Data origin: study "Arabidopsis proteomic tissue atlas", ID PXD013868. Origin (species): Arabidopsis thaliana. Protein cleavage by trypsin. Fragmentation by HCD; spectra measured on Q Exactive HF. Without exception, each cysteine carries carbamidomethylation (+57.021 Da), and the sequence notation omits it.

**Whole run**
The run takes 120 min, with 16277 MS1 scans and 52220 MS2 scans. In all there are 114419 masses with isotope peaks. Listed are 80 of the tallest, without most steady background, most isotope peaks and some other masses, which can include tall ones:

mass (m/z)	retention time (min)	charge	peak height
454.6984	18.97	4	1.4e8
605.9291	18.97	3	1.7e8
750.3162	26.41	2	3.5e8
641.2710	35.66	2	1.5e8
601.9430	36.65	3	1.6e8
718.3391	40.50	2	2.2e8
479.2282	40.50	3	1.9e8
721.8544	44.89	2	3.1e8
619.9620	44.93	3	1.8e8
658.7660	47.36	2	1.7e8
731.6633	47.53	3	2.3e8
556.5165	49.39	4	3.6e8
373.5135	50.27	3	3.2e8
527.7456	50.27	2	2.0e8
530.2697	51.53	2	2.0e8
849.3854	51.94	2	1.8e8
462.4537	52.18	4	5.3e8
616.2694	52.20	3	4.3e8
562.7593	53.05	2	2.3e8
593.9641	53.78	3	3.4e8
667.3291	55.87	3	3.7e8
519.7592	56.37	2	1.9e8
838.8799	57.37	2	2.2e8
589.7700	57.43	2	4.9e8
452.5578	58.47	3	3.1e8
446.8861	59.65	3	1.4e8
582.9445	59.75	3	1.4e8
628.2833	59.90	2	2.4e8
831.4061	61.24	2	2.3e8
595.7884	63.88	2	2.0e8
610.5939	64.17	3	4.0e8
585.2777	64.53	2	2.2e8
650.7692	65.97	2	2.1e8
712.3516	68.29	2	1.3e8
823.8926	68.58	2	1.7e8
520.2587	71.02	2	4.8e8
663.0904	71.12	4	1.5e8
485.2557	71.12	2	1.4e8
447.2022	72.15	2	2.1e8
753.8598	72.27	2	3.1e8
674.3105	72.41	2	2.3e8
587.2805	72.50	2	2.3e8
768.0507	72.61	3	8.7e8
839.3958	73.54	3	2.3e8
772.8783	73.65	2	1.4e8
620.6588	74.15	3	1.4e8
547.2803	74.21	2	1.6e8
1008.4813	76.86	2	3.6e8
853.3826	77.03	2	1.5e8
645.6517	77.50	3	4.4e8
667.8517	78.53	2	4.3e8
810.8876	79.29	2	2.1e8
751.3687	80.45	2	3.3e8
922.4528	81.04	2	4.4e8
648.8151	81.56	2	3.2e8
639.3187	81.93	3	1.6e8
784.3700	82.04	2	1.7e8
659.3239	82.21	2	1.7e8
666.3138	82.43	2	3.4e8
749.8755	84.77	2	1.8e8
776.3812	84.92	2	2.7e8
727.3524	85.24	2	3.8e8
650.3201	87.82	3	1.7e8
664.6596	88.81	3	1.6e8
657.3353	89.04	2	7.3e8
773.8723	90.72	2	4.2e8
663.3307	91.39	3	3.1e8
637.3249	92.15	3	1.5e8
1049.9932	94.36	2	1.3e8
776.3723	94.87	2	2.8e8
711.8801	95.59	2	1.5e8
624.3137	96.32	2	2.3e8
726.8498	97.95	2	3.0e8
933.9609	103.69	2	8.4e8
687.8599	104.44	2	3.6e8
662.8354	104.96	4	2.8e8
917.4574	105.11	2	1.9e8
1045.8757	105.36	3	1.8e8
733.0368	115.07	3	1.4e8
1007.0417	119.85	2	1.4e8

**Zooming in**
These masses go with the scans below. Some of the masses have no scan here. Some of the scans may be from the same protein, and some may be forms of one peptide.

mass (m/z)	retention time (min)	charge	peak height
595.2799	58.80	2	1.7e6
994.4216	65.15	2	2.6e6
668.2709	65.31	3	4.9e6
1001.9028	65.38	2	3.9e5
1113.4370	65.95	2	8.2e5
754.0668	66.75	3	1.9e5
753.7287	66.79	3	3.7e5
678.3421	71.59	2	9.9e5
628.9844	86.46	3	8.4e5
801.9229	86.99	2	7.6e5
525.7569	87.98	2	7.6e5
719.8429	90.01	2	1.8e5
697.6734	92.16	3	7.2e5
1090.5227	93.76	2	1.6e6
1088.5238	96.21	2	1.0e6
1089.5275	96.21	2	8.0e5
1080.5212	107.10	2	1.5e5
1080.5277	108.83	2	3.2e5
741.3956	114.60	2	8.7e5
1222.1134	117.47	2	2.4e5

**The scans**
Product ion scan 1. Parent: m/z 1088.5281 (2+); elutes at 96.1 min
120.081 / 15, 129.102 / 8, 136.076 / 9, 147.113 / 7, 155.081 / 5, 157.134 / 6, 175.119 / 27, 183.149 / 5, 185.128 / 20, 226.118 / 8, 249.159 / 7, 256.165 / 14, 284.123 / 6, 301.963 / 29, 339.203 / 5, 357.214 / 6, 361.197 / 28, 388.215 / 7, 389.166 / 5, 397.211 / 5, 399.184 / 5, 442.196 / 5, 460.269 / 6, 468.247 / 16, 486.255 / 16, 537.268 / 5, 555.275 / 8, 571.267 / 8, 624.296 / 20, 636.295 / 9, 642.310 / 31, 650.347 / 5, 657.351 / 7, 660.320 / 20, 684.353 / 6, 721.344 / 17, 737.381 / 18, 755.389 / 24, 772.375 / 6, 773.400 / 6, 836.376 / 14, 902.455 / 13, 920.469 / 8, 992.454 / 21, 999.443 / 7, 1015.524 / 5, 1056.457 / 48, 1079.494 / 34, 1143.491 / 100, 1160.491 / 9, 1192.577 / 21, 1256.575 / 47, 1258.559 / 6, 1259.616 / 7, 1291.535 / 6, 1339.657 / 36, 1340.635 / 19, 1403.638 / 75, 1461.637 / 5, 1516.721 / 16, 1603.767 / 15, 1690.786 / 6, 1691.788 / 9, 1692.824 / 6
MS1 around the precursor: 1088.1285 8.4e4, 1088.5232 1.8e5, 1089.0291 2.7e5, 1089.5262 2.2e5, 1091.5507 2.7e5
Matched peaks: y1 +R = 175.12, y2 +W = 361.20, y3 +V = 460.27, y5 +NM(ox) = 721.34, y6 +D = 836.38, y7 +Y = 999.44, y8 +G = 1056.46, y9 +S = 1143.49, y10 +I = 1256.58, y11 +F = 1403.64, y12 +I = 1516.72, y13 +S = 1603.77, y14 +S = 1690.79, b2 +LA = 185.13, b3 +A = 256.17, b4 +T = 357.21, b5 +E = 486.26, b7 +SS = 660.32, b8 +I = 773.40, b9 +F = 920.47, y5-CH4SO = 657.35, y6-CH4SO = 772.38, y8-CH4SO = 992.45, y9-CH4SO = 1079.49, y10-CH4SO = 1192.58, b4-H2O = 339.20, b5-H2O = 468.25, b6-H2O = 555.28, b7-H2O = 642.31, b8-H2O = 755.39, b9-H2O = 902.46, a2 = 157.13, ATES internal = 389.17, Imm-F = 120.08, Imm-Y = 136.08, y14 isotope = 1691.79
Likeliest peptide: LAATESSIFISGYDNM(ox)VWR (confidence 99%)
Protein: Actin-interacting protein 1-1 (AIP1-1, Q9ZU34)

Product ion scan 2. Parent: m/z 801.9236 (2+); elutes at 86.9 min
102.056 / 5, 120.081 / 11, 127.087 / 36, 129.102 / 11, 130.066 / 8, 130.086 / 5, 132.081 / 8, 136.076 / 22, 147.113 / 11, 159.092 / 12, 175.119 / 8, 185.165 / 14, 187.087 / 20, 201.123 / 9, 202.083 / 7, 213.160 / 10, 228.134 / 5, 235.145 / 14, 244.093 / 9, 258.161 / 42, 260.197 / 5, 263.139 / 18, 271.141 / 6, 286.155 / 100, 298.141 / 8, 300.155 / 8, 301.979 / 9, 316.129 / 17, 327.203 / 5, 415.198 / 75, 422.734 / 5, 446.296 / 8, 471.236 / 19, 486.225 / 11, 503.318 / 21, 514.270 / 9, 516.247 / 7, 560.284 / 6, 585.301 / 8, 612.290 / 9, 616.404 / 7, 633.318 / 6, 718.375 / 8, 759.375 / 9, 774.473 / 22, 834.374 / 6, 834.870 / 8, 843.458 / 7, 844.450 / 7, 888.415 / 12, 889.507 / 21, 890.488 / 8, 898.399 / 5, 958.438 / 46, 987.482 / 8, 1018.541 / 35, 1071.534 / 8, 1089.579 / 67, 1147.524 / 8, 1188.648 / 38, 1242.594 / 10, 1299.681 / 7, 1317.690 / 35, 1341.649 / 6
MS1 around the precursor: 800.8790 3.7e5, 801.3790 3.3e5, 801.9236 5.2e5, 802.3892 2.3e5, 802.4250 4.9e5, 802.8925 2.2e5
Matched peaks: y1 +K = 147.11, y2 +I = 260.20, y4 +SV = 446.30, y5 +G = 503.32, y6 +I = 616.40, y8 +GT = 774.47, y9 +D = 889.51, y10 +E = 1018.54, y11 +A = 1089.58, y12 +V = 1188.65, y13 +E = 1317.69, b2 +VW = 286.16, b3 +E = 415.20, b4 +V = 514.27, b5 +A = 585.30, y1-H2O = 129.10, y1-NH3 = 130.09, y13-H2O = 1299.68, a2 = 258.16, VI-CO internal = 185.17, VI internal = 213.16, EVA internal = 300.16, WE internal = 316.13, Imm-E = 102.06, Imm-W = 159.09
Likeliest peptide: VWEVAEDGTIGSVIK (confidence 99%)
Protein: Actin-interacting protein 1-1 (AIP1-1, Q9ZU34)

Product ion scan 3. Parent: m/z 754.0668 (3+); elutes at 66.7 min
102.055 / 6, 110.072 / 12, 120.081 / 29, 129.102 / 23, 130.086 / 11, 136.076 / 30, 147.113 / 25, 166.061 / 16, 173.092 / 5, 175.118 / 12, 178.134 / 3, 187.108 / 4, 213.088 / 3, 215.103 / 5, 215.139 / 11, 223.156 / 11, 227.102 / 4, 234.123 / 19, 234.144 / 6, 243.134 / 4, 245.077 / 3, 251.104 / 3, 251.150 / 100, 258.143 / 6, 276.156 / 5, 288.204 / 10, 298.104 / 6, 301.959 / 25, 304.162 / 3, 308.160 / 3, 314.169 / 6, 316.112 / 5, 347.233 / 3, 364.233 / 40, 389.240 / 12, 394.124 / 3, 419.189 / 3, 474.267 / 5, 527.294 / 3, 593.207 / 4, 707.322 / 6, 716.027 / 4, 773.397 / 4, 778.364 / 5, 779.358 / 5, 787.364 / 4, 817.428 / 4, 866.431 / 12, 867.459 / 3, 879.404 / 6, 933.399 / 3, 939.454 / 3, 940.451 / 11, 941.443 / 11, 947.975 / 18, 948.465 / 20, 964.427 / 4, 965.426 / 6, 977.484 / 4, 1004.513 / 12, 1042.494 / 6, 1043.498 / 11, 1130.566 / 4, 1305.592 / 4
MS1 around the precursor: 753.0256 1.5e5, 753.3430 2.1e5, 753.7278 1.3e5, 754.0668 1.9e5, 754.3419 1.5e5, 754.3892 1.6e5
Matched peaks: y1 +K = 147.11, y2 +E = 276.16, y3 +L = 389.24, y7 = 817.43, y14++ = 773.40, y17++ +YSV = 947.98, y18++ +I = 1004.51, b2 +LH = 251.15, b3 +I = 364.23, b4 +Y = 527.29, y1-H2O = 129.10, y1-NH3 = 130.09, y2-H2O = 258.14, y17-NH3++ = 939.45, a2 = 223.16, SV internal = 187.11, LE-CO internal = 215.14, LE internal = 243.13, YS internal = 251.10, Imm-E = 102.06, Imm-H = 110.07, Imm-Y = 136.08
Likeliest peptide: LHIYSVSGDNNLKEEAVLEK isolated at M+2 (confidence 90%)
Protein: Actin-interacting protein 1-1 (AIP1-1, Q9ZU34)

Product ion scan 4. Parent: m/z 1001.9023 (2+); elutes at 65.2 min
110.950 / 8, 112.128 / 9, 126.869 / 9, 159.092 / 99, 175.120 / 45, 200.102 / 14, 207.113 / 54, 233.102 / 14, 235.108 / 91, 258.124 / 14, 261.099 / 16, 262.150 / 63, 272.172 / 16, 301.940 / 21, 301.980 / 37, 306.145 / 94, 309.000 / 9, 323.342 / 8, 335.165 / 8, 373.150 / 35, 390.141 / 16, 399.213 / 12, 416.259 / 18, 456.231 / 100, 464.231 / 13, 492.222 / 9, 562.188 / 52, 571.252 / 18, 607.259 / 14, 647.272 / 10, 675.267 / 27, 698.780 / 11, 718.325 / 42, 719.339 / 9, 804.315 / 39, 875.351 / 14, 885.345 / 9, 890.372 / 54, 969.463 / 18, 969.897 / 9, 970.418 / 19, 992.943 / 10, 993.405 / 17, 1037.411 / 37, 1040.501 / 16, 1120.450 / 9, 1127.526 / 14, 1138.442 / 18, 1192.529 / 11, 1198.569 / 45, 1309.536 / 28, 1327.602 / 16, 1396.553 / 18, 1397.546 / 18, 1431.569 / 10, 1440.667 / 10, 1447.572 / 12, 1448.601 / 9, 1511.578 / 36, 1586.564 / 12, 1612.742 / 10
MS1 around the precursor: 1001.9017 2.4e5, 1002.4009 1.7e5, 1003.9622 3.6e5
Matched peaks: y1 +R = 175.12, y2 +S = 262.15, y3 +H = 399.21, y4 +G = 456.23, y5 +D = 571.25, y6 +F = 718.33, y8 +GD = 890.37, y9 +M(ox) = 1037.41, y10 +T = 1138.44, y12 +GN = 1309.54, y13 +S = 1396.55, y13++ = 698.78, y14 +D = 1511.58, b2 +SF = 235.11, b3 +A = 306.15, b4 +W = 492.22, b5 +D = 607.26, y10-H2O = 1120.45, y14-CH4SO = 1447.57, b15-H2O = 1586.56, a2 = 207.11, a4 = 464.23, precursor-CH4SO++ = 969.90, precursor-NH3++ = 993.41, AW internal = 258.12, AWD internal = 373.15, Imm-W = 159.09, y13 isotope = 1397.55
Likeliest peptide: SFAWDSGNTM(ox)GDFDGHSR (confidence 99%)
Protein: Actin-interacting protein 1-1 (AIP1-1, Q9ZU34)

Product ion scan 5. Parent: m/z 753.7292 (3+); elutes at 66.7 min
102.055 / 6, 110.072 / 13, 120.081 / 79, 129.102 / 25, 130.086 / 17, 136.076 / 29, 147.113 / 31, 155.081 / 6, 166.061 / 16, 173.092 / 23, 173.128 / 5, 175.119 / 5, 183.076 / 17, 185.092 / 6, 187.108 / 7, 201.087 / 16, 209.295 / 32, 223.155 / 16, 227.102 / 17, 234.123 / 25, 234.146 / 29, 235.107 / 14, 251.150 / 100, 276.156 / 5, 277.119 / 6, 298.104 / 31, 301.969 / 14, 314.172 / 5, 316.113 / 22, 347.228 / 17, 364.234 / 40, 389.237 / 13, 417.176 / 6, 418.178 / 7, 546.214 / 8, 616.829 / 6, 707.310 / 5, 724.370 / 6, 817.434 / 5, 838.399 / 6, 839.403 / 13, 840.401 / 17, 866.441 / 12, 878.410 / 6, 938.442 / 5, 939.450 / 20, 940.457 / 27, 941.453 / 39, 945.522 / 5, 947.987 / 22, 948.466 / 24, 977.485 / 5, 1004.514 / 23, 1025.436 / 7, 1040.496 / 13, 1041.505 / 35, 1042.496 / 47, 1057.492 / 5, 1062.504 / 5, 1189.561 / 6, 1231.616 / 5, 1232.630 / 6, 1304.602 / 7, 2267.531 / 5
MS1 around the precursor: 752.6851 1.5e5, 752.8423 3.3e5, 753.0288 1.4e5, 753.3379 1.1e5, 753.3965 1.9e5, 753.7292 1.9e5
Matched peaks: y1 +K = 147.11, y2 +E = 276.16, y3 +L = 389.24, y7 = 817.43, y8 +K = 945.52, y16++ = 866.44, y18++ +IY = 1004.51, b2 +LH = 251.15, b3 +I = 364.23, y1-H2O = 129.10, y1-NH3 = 130.09, y17-NH3++ = 939.45, a2 = 223.16, Imm-E = 102.06, Imm-H = 110.07, Imm-Y = 136.08
Likeliest peptide: LHIYSVSGDNNLKEEAVLEK isolated at M+1 (confidence 90%)
Protein: Actin-interacting protein 1-1 (AIP1-1, Q9ZU34)

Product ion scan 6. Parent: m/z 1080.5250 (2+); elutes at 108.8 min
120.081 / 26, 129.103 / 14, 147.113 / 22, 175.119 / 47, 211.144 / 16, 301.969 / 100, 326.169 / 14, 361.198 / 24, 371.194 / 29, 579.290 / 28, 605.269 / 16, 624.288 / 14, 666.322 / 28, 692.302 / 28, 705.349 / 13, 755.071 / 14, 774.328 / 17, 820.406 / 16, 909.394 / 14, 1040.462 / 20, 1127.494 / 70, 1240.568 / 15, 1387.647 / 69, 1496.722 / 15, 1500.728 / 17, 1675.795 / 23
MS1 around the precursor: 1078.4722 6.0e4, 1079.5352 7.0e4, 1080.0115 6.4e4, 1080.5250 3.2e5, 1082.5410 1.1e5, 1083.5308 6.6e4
Compared with scan 1, the neutral mass is about 16.01 Da lighter. Shared peaks include scan 1's y1 and y2. Moved by the same mass: scan 1's y5 to 705.35, y8 to 1040.46, y9 to 1127.49, y10 to 1240.57, y11 to 1387.65.
Matched peaks: y1 +R = 175.12, y2 +W = 361.20, y5 +NMV = 705.35, y8 +GYD = 1040.46, y9 +S = 1127.49, y10 +I = 1240.57, y11 +F = 1387.65, y12 +I = 1500.73, Imm-F = 120.08
Likeliest peptide: LAATESSIFISGYDNMVWR (confidence 90%)
Protein: Actin-interacting protein 1-1 (AIP1-1, Q9ZU34)

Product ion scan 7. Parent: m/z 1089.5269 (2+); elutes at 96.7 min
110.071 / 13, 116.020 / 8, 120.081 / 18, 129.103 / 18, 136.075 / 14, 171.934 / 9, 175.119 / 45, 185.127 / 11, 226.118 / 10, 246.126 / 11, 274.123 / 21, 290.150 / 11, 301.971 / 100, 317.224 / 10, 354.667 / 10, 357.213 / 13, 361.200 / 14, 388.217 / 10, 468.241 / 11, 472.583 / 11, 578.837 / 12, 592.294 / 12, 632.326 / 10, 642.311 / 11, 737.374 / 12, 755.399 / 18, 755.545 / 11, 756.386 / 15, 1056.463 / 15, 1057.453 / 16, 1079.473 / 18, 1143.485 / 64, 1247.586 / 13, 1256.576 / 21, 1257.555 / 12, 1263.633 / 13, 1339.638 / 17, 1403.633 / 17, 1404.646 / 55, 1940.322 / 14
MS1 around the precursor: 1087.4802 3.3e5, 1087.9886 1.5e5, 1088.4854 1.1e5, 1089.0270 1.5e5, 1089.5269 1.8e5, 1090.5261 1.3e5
Matched peaks: y1 +R = 175.12, y2 +W = 361.20, y8 = 1056.46, y9 +S = 1143.49, y10 +I = 1256.58, y11 +F = 1403.63, b2 +LA = 185.13, b4 +AT = 357.21, y11-CH4SO = 1339.64, b5-H2O = 468.24, b7-H2O = 642.31, b8-H2O = 755.40, Imm-F = 120.08, Imm-Y = 136.08, y11 isotope = 1404.65
Likeliest peptide: LAATESSIFISGYDNM(ox)VWR isolated at M+2 (confidence 90%)
Protein: Actin-interacting protein 1-1 (AIP1-1, Q9ZU34)

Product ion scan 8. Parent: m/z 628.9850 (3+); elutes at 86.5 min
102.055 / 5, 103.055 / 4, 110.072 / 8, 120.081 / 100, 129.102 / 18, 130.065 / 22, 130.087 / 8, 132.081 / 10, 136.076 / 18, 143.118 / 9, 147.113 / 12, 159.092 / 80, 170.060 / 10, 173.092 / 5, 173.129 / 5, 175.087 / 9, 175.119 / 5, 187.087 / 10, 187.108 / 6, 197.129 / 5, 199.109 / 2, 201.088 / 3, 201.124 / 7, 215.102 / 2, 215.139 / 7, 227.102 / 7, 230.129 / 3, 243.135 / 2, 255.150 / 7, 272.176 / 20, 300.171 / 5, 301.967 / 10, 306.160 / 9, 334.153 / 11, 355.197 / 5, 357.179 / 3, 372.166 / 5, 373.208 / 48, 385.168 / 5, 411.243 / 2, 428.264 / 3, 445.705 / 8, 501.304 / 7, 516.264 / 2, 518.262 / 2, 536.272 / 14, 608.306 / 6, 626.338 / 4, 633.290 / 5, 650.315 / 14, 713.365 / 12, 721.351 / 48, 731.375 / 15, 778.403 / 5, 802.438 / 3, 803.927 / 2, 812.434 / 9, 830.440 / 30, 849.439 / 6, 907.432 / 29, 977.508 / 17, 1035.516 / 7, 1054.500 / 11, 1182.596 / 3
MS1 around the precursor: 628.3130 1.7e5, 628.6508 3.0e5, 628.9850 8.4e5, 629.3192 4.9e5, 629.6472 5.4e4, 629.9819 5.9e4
Matched peaks: y1 +K = 147.11, y3 +PE = 373.21, y3++ = 187.11, y4 +Y = 536.27, y5 +N = 650.32, y6 +A = 721.35, y7 +W = 907.43, y8 +F = 1054.50, b3 +KWI = 428.26, b6 +ESS = 731.38, b7 +V = 830.44, b8 +F = 977.51, y1-H2O = 129.10, y1-NH3 = 130.09, y3-H2O = 355.20, y4-H2O = 518.26, y5-NH3 = 633.29, y7-NH3++ = 445.71, b3-NH3 = 411.24, b6-H2O = 713.37, b7-H2O = 812.43, PE-CO internal = 199.11, IE-CO internal = 215.14, PE internal = 227.10, IE internal = 243.14, WI-CO internal = 272.18, WI internal = 300.17, FW-CO internal = 306.16, FW internal = 334.15, WAN internal = 372.17, Imm-E = 102.06, Imm-F = 120.08, Imm-Y = 136.08, Imm-W = 159.09
Likeliest peptide: KWIESSVFWANYPEK isolated at M+1 (confidence 99%)
Protein: Berberine bridge enzyme-like 16 (At2g34810, O64745)

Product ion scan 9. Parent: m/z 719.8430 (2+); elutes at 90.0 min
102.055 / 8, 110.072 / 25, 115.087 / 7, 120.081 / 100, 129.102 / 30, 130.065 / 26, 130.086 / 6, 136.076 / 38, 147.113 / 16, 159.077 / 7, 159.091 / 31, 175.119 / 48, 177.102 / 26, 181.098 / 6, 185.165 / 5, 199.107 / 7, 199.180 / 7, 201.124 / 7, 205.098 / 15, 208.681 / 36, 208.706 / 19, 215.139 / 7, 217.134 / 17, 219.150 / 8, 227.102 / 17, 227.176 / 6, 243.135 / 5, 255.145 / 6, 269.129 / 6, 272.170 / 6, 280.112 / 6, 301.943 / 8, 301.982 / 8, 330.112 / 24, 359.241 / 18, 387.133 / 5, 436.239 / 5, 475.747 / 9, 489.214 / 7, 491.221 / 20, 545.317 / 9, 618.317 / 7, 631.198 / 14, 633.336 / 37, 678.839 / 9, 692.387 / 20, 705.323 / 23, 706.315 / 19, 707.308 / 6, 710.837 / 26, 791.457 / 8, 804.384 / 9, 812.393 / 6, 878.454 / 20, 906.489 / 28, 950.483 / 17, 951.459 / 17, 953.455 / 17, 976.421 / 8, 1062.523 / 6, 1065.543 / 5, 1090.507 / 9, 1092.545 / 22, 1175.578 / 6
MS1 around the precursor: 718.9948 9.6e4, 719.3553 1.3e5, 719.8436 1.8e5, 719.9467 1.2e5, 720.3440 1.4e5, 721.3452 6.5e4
Matched peaks: y1 +R = 175.12, y3 +AI = 359.24, y4 +W = 545.32, y5 +F = 692.39, y6 +V = 791.46, y7 +D = 906.49, y9 +GE = 1092.55, y10-CH4SO = 1175.58, b3-NH3 = 330.11, b4-NH3 = 387.13, b6-NH3 = 631.20, precursor-H2O++ = 710.84, Imm-E = 102.06, Imm-F = 120.08, Imm-W = 159.09
Likeliest peptide: QAM(ox)GEDVFWAIR (confidence 99%)
Protein: Berberine bridge enzyme-like 16 (At2g34810, O64745)

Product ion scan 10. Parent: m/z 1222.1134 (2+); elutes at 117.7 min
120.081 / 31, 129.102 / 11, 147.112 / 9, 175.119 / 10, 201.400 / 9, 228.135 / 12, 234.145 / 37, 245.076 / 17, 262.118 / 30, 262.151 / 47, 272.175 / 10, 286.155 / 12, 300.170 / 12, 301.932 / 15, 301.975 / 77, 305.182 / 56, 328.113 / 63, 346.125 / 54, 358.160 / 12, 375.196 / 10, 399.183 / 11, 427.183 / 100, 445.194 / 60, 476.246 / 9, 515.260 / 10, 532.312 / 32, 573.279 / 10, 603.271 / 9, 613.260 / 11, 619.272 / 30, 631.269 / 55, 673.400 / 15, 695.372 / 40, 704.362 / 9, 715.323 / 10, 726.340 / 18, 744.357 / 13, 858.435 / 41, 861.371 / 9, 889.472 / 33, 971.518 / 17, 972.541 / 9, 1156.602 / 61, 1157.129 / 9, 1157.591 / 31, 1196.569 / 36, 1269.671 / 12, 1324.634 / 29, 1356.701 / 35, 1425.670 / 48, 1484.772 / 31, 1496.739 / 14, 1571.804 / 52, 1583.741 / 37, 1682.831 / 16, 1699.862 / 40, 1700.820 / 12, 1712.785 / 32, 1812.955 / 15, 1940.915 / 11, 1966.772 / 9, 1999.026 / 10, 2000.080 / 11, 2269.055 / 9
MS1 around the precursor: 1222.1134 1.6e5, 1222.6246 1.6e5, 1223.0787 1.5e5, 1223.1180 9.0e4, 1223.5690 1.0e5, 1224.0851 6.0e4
Matched peaks: y1 +K = 147.11, y2 +S = 234.15, y3 +A = 305.18, y5 +NI = 532.31, y6 +Y = 695.37, y7 +Y = 858.44, y8 +L = 971.52, y10 +GQ = 1156.60, y11 +L = 1269.67, y12 +S = 1356.70, y14 +GA = 1484.77, y15 +S = 1571.80, y16 +Q = 1699.86, y17 +I = 1812.96, y18 +W = 1999.03, b2 +DE = 245.08, b3 +T = 346.13, b4 +V = 445.19, b5 +W = 631.27, b6 +I = 744.36, y1-H2O = 129.10, y16-NH3 = 1682.83, b3-H2O = 328.11, b4-H2O = 427.18, b5-H2O = 613.26, b6-H2O = 726.34, NI internal = 228.14, WI-CO internal = 272.18, VW internal = 286.16, WI internal = 300.17, WIQS internal = 515.26
Likeliest peptide: DETVWIQSGASLGQLYYNIASK (confidence 99%)
Protein: Berberine bridge enzyme-like 16 (At2g34810, O64745)

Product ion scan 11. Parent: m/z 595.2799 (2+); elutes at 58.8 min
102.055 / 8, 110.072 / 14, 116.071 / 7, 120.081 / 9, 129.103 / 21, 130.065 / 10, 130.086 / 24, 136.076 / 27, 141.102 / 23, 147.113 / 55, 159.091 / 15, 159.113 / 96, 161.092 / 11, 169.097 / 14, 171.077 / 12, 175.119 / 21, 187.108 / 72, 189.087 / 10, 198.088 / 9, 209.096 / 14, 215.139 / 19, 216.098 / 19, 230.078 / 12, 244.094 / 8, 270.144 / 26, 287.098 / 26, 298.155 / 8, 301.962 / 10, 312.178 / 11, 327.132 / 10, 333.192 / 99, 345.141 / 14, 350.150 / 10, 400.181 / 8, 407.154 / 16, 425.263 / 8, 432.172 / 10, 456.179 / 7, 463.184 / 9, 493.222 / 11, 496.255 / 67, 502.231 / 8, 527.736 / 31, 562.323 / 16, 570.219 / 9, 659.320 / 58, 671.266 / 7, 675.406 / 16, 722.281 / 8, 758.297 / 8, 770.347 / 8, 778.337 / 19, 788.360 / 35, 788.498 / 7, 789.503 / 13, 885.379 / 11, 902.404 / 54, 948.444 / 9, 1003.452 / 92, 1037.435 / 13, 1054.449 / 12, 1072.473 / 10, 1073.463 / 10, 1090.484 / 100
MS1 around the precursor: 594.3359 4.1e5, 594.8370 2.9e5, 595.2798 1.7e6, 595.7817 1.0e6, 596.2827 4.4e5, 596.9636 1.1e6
Matched peaks: y1 +K = 147.11, y2 +W = 333.19, y3 +Y = 496.26, y4 +Y = 659.32, y5 +E = 788.36, y6 +N = 902.40, y7 +T = 1003.45, y7++ = 502.23, y8 +S = 1090.48, b2 +VS = 187.11, y1-H2O = 129.10, y1-NH3 = 130.09, y5-H2O = 770.35, y6-NH3 = 885.38, y7-H2O++ = 493.22, y8-H2O = 1072.47, y8-NH3 = 1073.46, b2-H2O = 169.10, b3-H2O = 270.14, a2 = 159.11, ST-CO internal = 161.09, ST-H2O internal = 171.08, ST internal = 189.09, TN-H2O internal = 198.09, TN internal = 216.10, NE internal = 244.09, YY internal = 327.13, TNE internal = 345.14, YW internal = 350.15, NEY internal = 407.15, STNE internal = 432.17, EYY internal = 456.18, NEYY internal = 570.22, Imm-E = 102.06, Imm-Y = 136.08, Imm-W = 159.09
Likeliest peptide: VSTNEYYWK (confidence 99%)
Protein: Berberine bridge enzyme-like 16 (At2g34810, O64745)
Probably mixed in: DNGLLLHIHR, 2+, precursor 594.34. Ions: y1 = 175.12, b2 = 230.08, b3 = 287.10, y2 = 312.18, b4 = 400.18, y3 = 425.26, y4 = 562.32, y5 = 675.41

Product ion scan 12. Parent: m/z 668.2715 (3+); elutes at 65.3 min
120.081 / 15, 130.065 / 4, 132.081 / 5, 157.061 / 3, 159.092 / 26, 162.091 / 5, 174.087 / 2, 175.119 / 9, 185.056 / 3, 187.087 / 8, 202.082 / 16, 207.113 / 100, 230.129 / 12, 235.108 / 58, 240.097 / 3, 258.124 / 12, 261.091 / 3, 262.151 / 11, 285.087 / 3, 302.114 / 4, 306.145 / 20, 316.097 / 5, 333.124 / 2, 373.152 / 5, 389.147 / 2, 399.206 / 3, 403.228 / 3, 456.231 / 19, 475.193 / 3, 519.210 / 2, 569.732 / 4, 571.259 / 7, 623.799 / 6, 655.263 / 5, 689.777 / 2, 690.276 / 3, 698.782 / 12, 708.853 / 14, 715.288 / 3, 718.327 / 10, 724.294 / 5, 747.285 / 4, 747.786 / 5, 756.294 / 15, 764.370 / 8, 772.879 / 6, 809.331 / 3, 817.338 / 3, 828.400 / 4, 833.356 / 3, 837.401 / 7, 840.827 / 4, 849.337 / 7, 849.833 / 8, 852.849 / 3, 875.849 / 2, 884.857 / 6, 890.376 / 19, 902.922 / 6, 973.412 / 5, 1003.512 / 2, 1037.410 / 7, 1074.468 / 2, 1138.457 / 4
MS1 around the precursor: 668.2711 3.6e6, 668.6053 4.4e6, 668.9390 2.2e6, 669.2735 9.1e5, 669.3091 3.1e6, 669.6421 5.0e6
Same neutral mass as scan 4, in a different charge state and at about the same time. The peaks in common include that scan's y3, y4, y5, y6, y8, y9, y10 and y13++.
Matched peaks: y1 +R = 175.12, y2 +S = 262.15, y3 +H = 399.21, y4 +G = 456.23, y5 +D = 571.26, y6 +F = 718.33, y7 +D = 833.36, y8 +G = 890.38, y9 +M(ox) = 1037.41, y9++ = 519.21, y10 +T = 1138.46, y10++ = 569.73, y12++ +GN = 655.26, y13++ +S = 698.78, y14++ +D = 756.29, y15++ +W = 849.34, y16++ +A = 884.86, b2 +SF = 235.11, b3 +A = 306.15, y9-CH4SO = 973.41, y13-H2O++ = 689.78, y14-CH4SO++ = 724.29, y14-H2O++ = 747.29, y14-NH3++ = 747.79, y15-CH4SO++ = 817.34, y15-NH3++ = 840.83, y16-CH4SO++ = 852.85, y16-H2O++ = 875.85, a2 = 207.11, AW-CO internal = 230.13, AW internal = 258.12, WD internal = 302.11, AWD internal = 373.15, WDS internal = 389.15, Imm-F = 120.08, Imm-W = 159.09, y13-H2O++ isotope = 690.28, y15++ isotope = 849.83
Likeliest peptide: SFAWDSGNTM(ox)GDFDGHSR (confidence 99%)
Protein: Actin-interacting protein 1-1 (AIP1-1, Q9ZU34)

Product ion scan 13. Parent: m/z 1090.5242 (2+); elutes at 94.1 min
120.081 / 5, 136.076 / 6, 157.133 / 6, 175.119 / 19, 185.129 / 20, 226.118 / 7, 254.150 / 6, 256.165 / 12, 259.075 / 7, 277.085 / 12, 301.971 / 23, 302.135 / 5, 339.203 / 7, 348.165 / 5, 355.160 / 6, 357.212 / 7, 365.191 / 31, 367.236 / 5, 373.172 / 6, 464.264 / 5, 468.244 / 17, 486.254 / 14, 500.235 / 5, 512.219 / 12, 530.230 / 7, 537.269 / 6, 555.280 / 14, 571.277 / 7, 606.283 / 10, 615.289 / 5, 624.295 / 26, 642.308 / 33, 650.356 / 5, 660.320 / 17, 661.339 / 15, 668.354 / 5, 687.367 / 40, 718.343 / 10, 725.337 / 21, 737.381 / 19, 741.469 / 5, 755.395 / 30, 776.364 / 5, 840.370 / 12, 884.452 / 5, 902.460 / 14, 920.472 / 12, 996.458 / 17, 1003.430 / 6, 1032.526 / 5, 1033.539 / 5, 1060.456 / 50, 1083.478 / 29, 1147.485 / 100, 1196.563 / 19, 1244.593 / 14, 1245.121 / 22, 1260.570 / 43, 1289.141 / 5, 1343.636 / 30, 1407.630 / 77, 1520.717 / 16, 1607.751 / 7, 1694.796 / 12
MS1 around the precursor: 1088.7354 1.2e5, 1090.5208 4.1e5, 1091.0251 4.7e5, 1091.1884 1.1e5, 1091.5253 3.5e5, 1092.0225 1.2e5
Against scan 1, this peptide measures about 3.99 Da heavier. The peaks in common include scan 1's b2, b3, b4, b5, b7, b9 and y1. Moved by the same mass: scan 1's y2 to 365.19, y3 to 464.26, y5 to 725.34, y6 to 840.37, y7 to 1003.43.
Matched peaks: y1 +R = 175.12, y2 +W(kyn) = 365.19, y3 +V = 464.26, y5 +NM(ox) = 725.34, y6 +D = 840.37, y7 +Y = 1003.43, y8 +G = 1060.46, y9 +S = 1147.49, y10 +I = 1260.57, y11 +F = 1407.63, y12 +I = 1520.72, y13 +S = 1607.75, y14 +S = 1694.80, b2 +LA = 185.13, b3 +A = 256.17, b4 +T = 357.21, b5 +E = 486.25, b7 +SS = 660.32, b9 +IF = 920.47, b10 +I = 1033.54, y2-NH3 = 348.17, y5-CH4SO = 661.34, y6-CH4SO = 776.36, y8-CH4SO = 996.46, y9-CH4SO = 1083.48, y10-CH4SO = 1196.56, y11-CH4SO = 1343.64, b4-H2O = 339.20, b5-H2O = 468.24, b6-H2O = 555.28, b7-H2O = 642.31, b8-H2O = 755.40, b9-H2O = 902.46, a2 = 157.13, ATE internal = 302.14, AATE internal = 373.17, Imm-F = 120.08, Imm-Y = 136.08
Likeliest peptide: LAATESSIFISGYDNM(ox)VW(kyn)R (confidence 90%)
Protein: Actin-interacting protein 1-1 (AIP1-1, Q9ZU34)

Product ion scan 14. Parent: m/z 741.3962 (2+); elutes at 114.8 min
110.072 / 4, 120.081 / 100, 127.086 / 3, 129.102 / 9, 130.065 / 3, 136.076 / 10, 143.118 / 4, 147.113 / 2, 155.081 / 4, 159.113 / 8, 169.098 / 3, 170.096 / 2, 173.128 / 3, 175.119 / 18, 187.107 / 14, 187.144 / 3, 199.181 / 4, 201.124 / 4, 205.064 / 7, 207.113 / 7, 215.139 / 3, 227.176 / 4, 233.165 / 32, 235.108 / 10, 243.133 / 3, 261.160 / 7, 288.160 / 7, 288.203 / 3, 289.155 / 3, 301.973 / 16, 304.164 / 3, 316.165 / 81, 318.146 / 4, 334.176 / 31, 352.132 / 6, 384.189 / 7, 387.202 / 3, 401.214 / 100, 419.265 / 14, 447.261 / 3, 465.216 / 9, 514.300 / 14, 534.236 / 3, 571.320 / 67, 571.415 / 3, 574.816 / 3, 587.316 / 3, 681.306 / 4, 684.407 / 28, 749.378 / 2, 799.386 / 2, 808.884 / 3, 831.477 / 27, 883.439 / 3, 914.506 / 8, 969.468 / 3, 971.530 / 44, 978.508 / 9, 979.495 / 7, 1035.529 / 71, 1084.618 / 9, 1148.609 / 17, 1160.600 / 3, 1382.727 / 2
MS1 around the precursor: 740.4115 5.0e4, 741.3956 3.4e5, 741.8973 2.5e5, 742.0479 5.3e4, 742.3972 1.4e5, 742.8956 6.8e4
Matched peaks: y1 +R = 175.12, y2 +E = 304.16, y3 +P = 401.21, y4 +L = 514.30, y5 +G = 571.32, y6 +L = 684.41, y7 +F = 831.48, y8 +M(ox) = 978.51, y9 +G = 1035.53, y10 +I = 1148.61, y10++ = 574.82, y12 +SF = 1382.73, b2 +VS = 187.11, b3 +F = 334.18, b4 +I = 447.26, y3-NH3 = 384.19, y8-CH4SO = 914.51, y9-CH4SO = 971.53, y10-CH4SO = 1084.62, b2-H2O = 169.10, b3-H2O = 316.17, b6-CH4SO = 587.32, a2 = 159.11, a4 = 419.27, GM(ox) internal = 205.06, SF-CO internal = 207.11, FI-CO internal = 233.17, SF internal = 235.11, FI internal = 261.16, IGM(ox) internal = 318.15, GM(ox)F internal = 352.13, FIGM(ox) internal = 465.22, Imm-F = 120.08
Likeliest peptide: VSFIGM(ox)FLGLPER (confidence 99%)
Protein: Berberine bridge enzyme-like 16 (At2g34810, O64745)

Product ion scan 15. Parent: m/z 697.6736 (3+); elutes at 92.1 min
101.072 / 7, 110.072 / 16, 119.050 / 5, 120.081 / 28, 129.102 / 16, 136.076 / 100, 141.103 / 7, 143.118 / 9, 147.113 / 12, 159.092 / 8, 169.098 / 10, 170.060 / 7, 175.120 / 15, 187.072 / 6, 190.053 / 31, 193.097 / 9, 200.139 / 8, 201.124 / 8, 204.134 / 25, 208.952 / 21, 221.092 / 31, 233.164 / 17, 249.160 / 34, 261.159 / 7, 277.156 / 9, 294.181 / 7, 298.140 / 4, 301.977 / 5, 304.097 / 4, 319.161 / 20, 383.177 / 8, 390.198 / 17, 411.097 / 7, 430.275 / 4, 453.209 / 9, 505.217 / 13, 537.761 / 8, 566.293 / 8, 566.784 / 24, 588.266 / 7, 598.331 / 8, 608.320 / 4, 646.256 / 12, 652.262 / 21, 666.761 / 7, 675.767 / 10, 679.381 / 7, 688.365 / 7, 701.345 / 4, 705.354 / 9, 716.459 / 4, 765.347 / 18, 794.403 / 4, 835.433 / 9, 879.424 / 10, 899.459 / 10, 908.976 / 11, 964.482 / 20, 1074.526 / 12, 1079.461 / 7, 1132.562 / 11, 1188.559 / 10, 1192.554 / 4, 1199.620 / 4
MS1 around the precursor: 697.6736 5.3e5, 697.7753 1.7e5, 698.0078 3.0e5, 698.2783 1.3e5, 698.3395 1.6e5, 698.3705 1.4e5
Matched peaks: y1 +K = 147.11, y2 +G = 204.13, y3 +N(deam) = 319.16, y4 +A = 390.20, y6 +M(ox)D = 652.26, y7 +I = 765.35, y7++ = 383.18, y10 +DAQ = 1079.46, y11 +I = 1192.55, y16++ = 879.42, y18++ +GL = 964.48, b2 +YG = 221.09, b8 = 899.46, y1-H2O = 129.10, y7-CH4SO = 701.35, y11-NH3++ = 588.27, a2 = 193.10, DA internal = 187.07, LS internal = 201.12, SIDH internal = 453.21, Imm-Q = 101.07, Imm-H = 110.07, Imm-Y = 136.08
Likeliest peptide: YGLSIDHIIDAQIM(ox)DAN(deam)GK (confidence 99%)
Protein: Berberine bridge enzyme-like 16 (At2g34810, O64745)

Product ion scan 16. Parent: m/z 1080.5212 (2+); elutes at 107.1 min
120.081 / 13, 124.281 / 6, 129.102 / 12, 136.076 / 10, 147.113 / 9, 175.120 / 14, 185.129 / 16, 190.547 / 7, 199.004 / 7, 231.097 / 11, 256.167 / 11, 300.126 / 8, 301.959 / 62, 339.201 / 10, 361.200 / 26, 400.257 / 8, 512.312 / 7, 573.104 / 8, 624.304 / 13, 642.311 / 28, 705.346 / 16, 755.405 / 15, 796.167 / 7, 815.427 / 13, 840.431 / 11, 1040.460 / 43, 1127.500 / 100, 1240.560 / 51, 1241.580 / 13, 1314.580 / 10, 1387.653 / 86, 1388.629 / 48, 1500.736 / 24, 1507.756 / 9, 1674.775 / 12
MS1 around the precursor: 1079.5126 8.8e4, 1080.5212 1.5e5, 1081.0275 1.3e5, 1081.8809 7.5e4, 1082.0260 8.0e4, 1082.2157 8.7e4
Same precursor as scan 6, but 2 min earlier. The peaks in common include scan 6's y1, y2, y5, y8, y9, y11 and y12.
Matched peaks: y1 +R = 175.12, y2 +W = 361.20, y5 +NMV = 705.35, y8 +GYD = 1040.46, y9 +S = 1127.50, y11 +FI = 1387.65, y12 +I = 1500.74, b2 +LA = 185.13, b3 +A = 256.17, b4-H2O = 339.20, b7-H2O = 642.31, b8-H2O = 755.41, TE internal = 231.10, Imm-F = 120.08, Imm-Y = 136.08
Likeliest peptide: LAATESSIFISGYDNMVWR (confidence 99%)
Protein: Actin-interacting protein 1-1 (AIP1-1, Q9ZU34)

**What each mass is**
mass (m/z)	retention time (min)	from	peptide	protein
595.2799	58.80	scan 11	VSTNEYYWK	At2g34810
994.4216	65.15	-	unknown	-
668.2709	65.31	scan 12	SFAWDSGNTM(ox)GDFDGHSR	AIP1-1
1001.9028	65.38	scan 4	SFAWDSGNTM(ox)GDFDGHSR	AIP1-1
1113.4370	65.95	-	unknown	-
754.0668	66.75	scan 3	LHIYSVSGDNNLKEEAVLEK isolated at M+2	AIP1-1
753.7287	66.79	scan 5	LHIYSVSGDNNLKEEAVLEK isolated at M+1	AIP1-1
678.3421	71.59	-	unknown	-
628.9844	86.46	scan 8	KWIESSVFWANYPEK isolated at M+1	At2g34810
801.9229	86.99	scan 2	VWEVAEDGTIGSVIK	AIP1-1
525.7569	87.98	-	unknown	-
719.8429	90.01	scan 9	QAM(ox)GEDVFWAIR	At2g34810
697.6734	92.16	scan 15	YGLSIDHIIDAQIM(ox)DAN(deam)GK	At2g34810
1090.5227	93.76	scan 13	LAATESSIFISGYDNM(ox)VW(kyn)R	AIP1-1
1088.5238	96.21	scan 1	LAATESSIFISGYDNM(ox)VWR	AIP1-1
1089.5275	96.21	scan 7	LAATESSIFISGYDNM(ox)VWR isolated at M+2	AIP1-1
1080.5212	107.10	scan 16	LAATESSIFISGYDNMVWR	AIP1-1
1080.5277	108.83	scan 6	LAATESSIFISGYDNMVWR	AIP1-1
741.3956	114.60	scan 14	VSFIGM(ox)FLGLPER	At2g34810
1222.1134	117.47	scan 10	DETVWIQSGASLGQLYYNIASK	At2g34810

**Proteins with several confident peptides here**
- Scans 1, 2, 3, 4, 5, 6, 7, 12, 13 and 16: 4 peptides of Actin-interacting protein 1-1 (AIP1-1, Q9ZU34). These scans cover residues 129-146, 259-273, 373-391 and 472-491 of its 611 residues.
- Scans 8, 9, 10, 11, 14 and 15: 6 peptides of Berberine bridge enzyme-like 16 (At2g34810, O64745). These scans cover residues 146-167, 199-217, 223-234, 310-322, 345-359 and 369-377 of its 540 residues.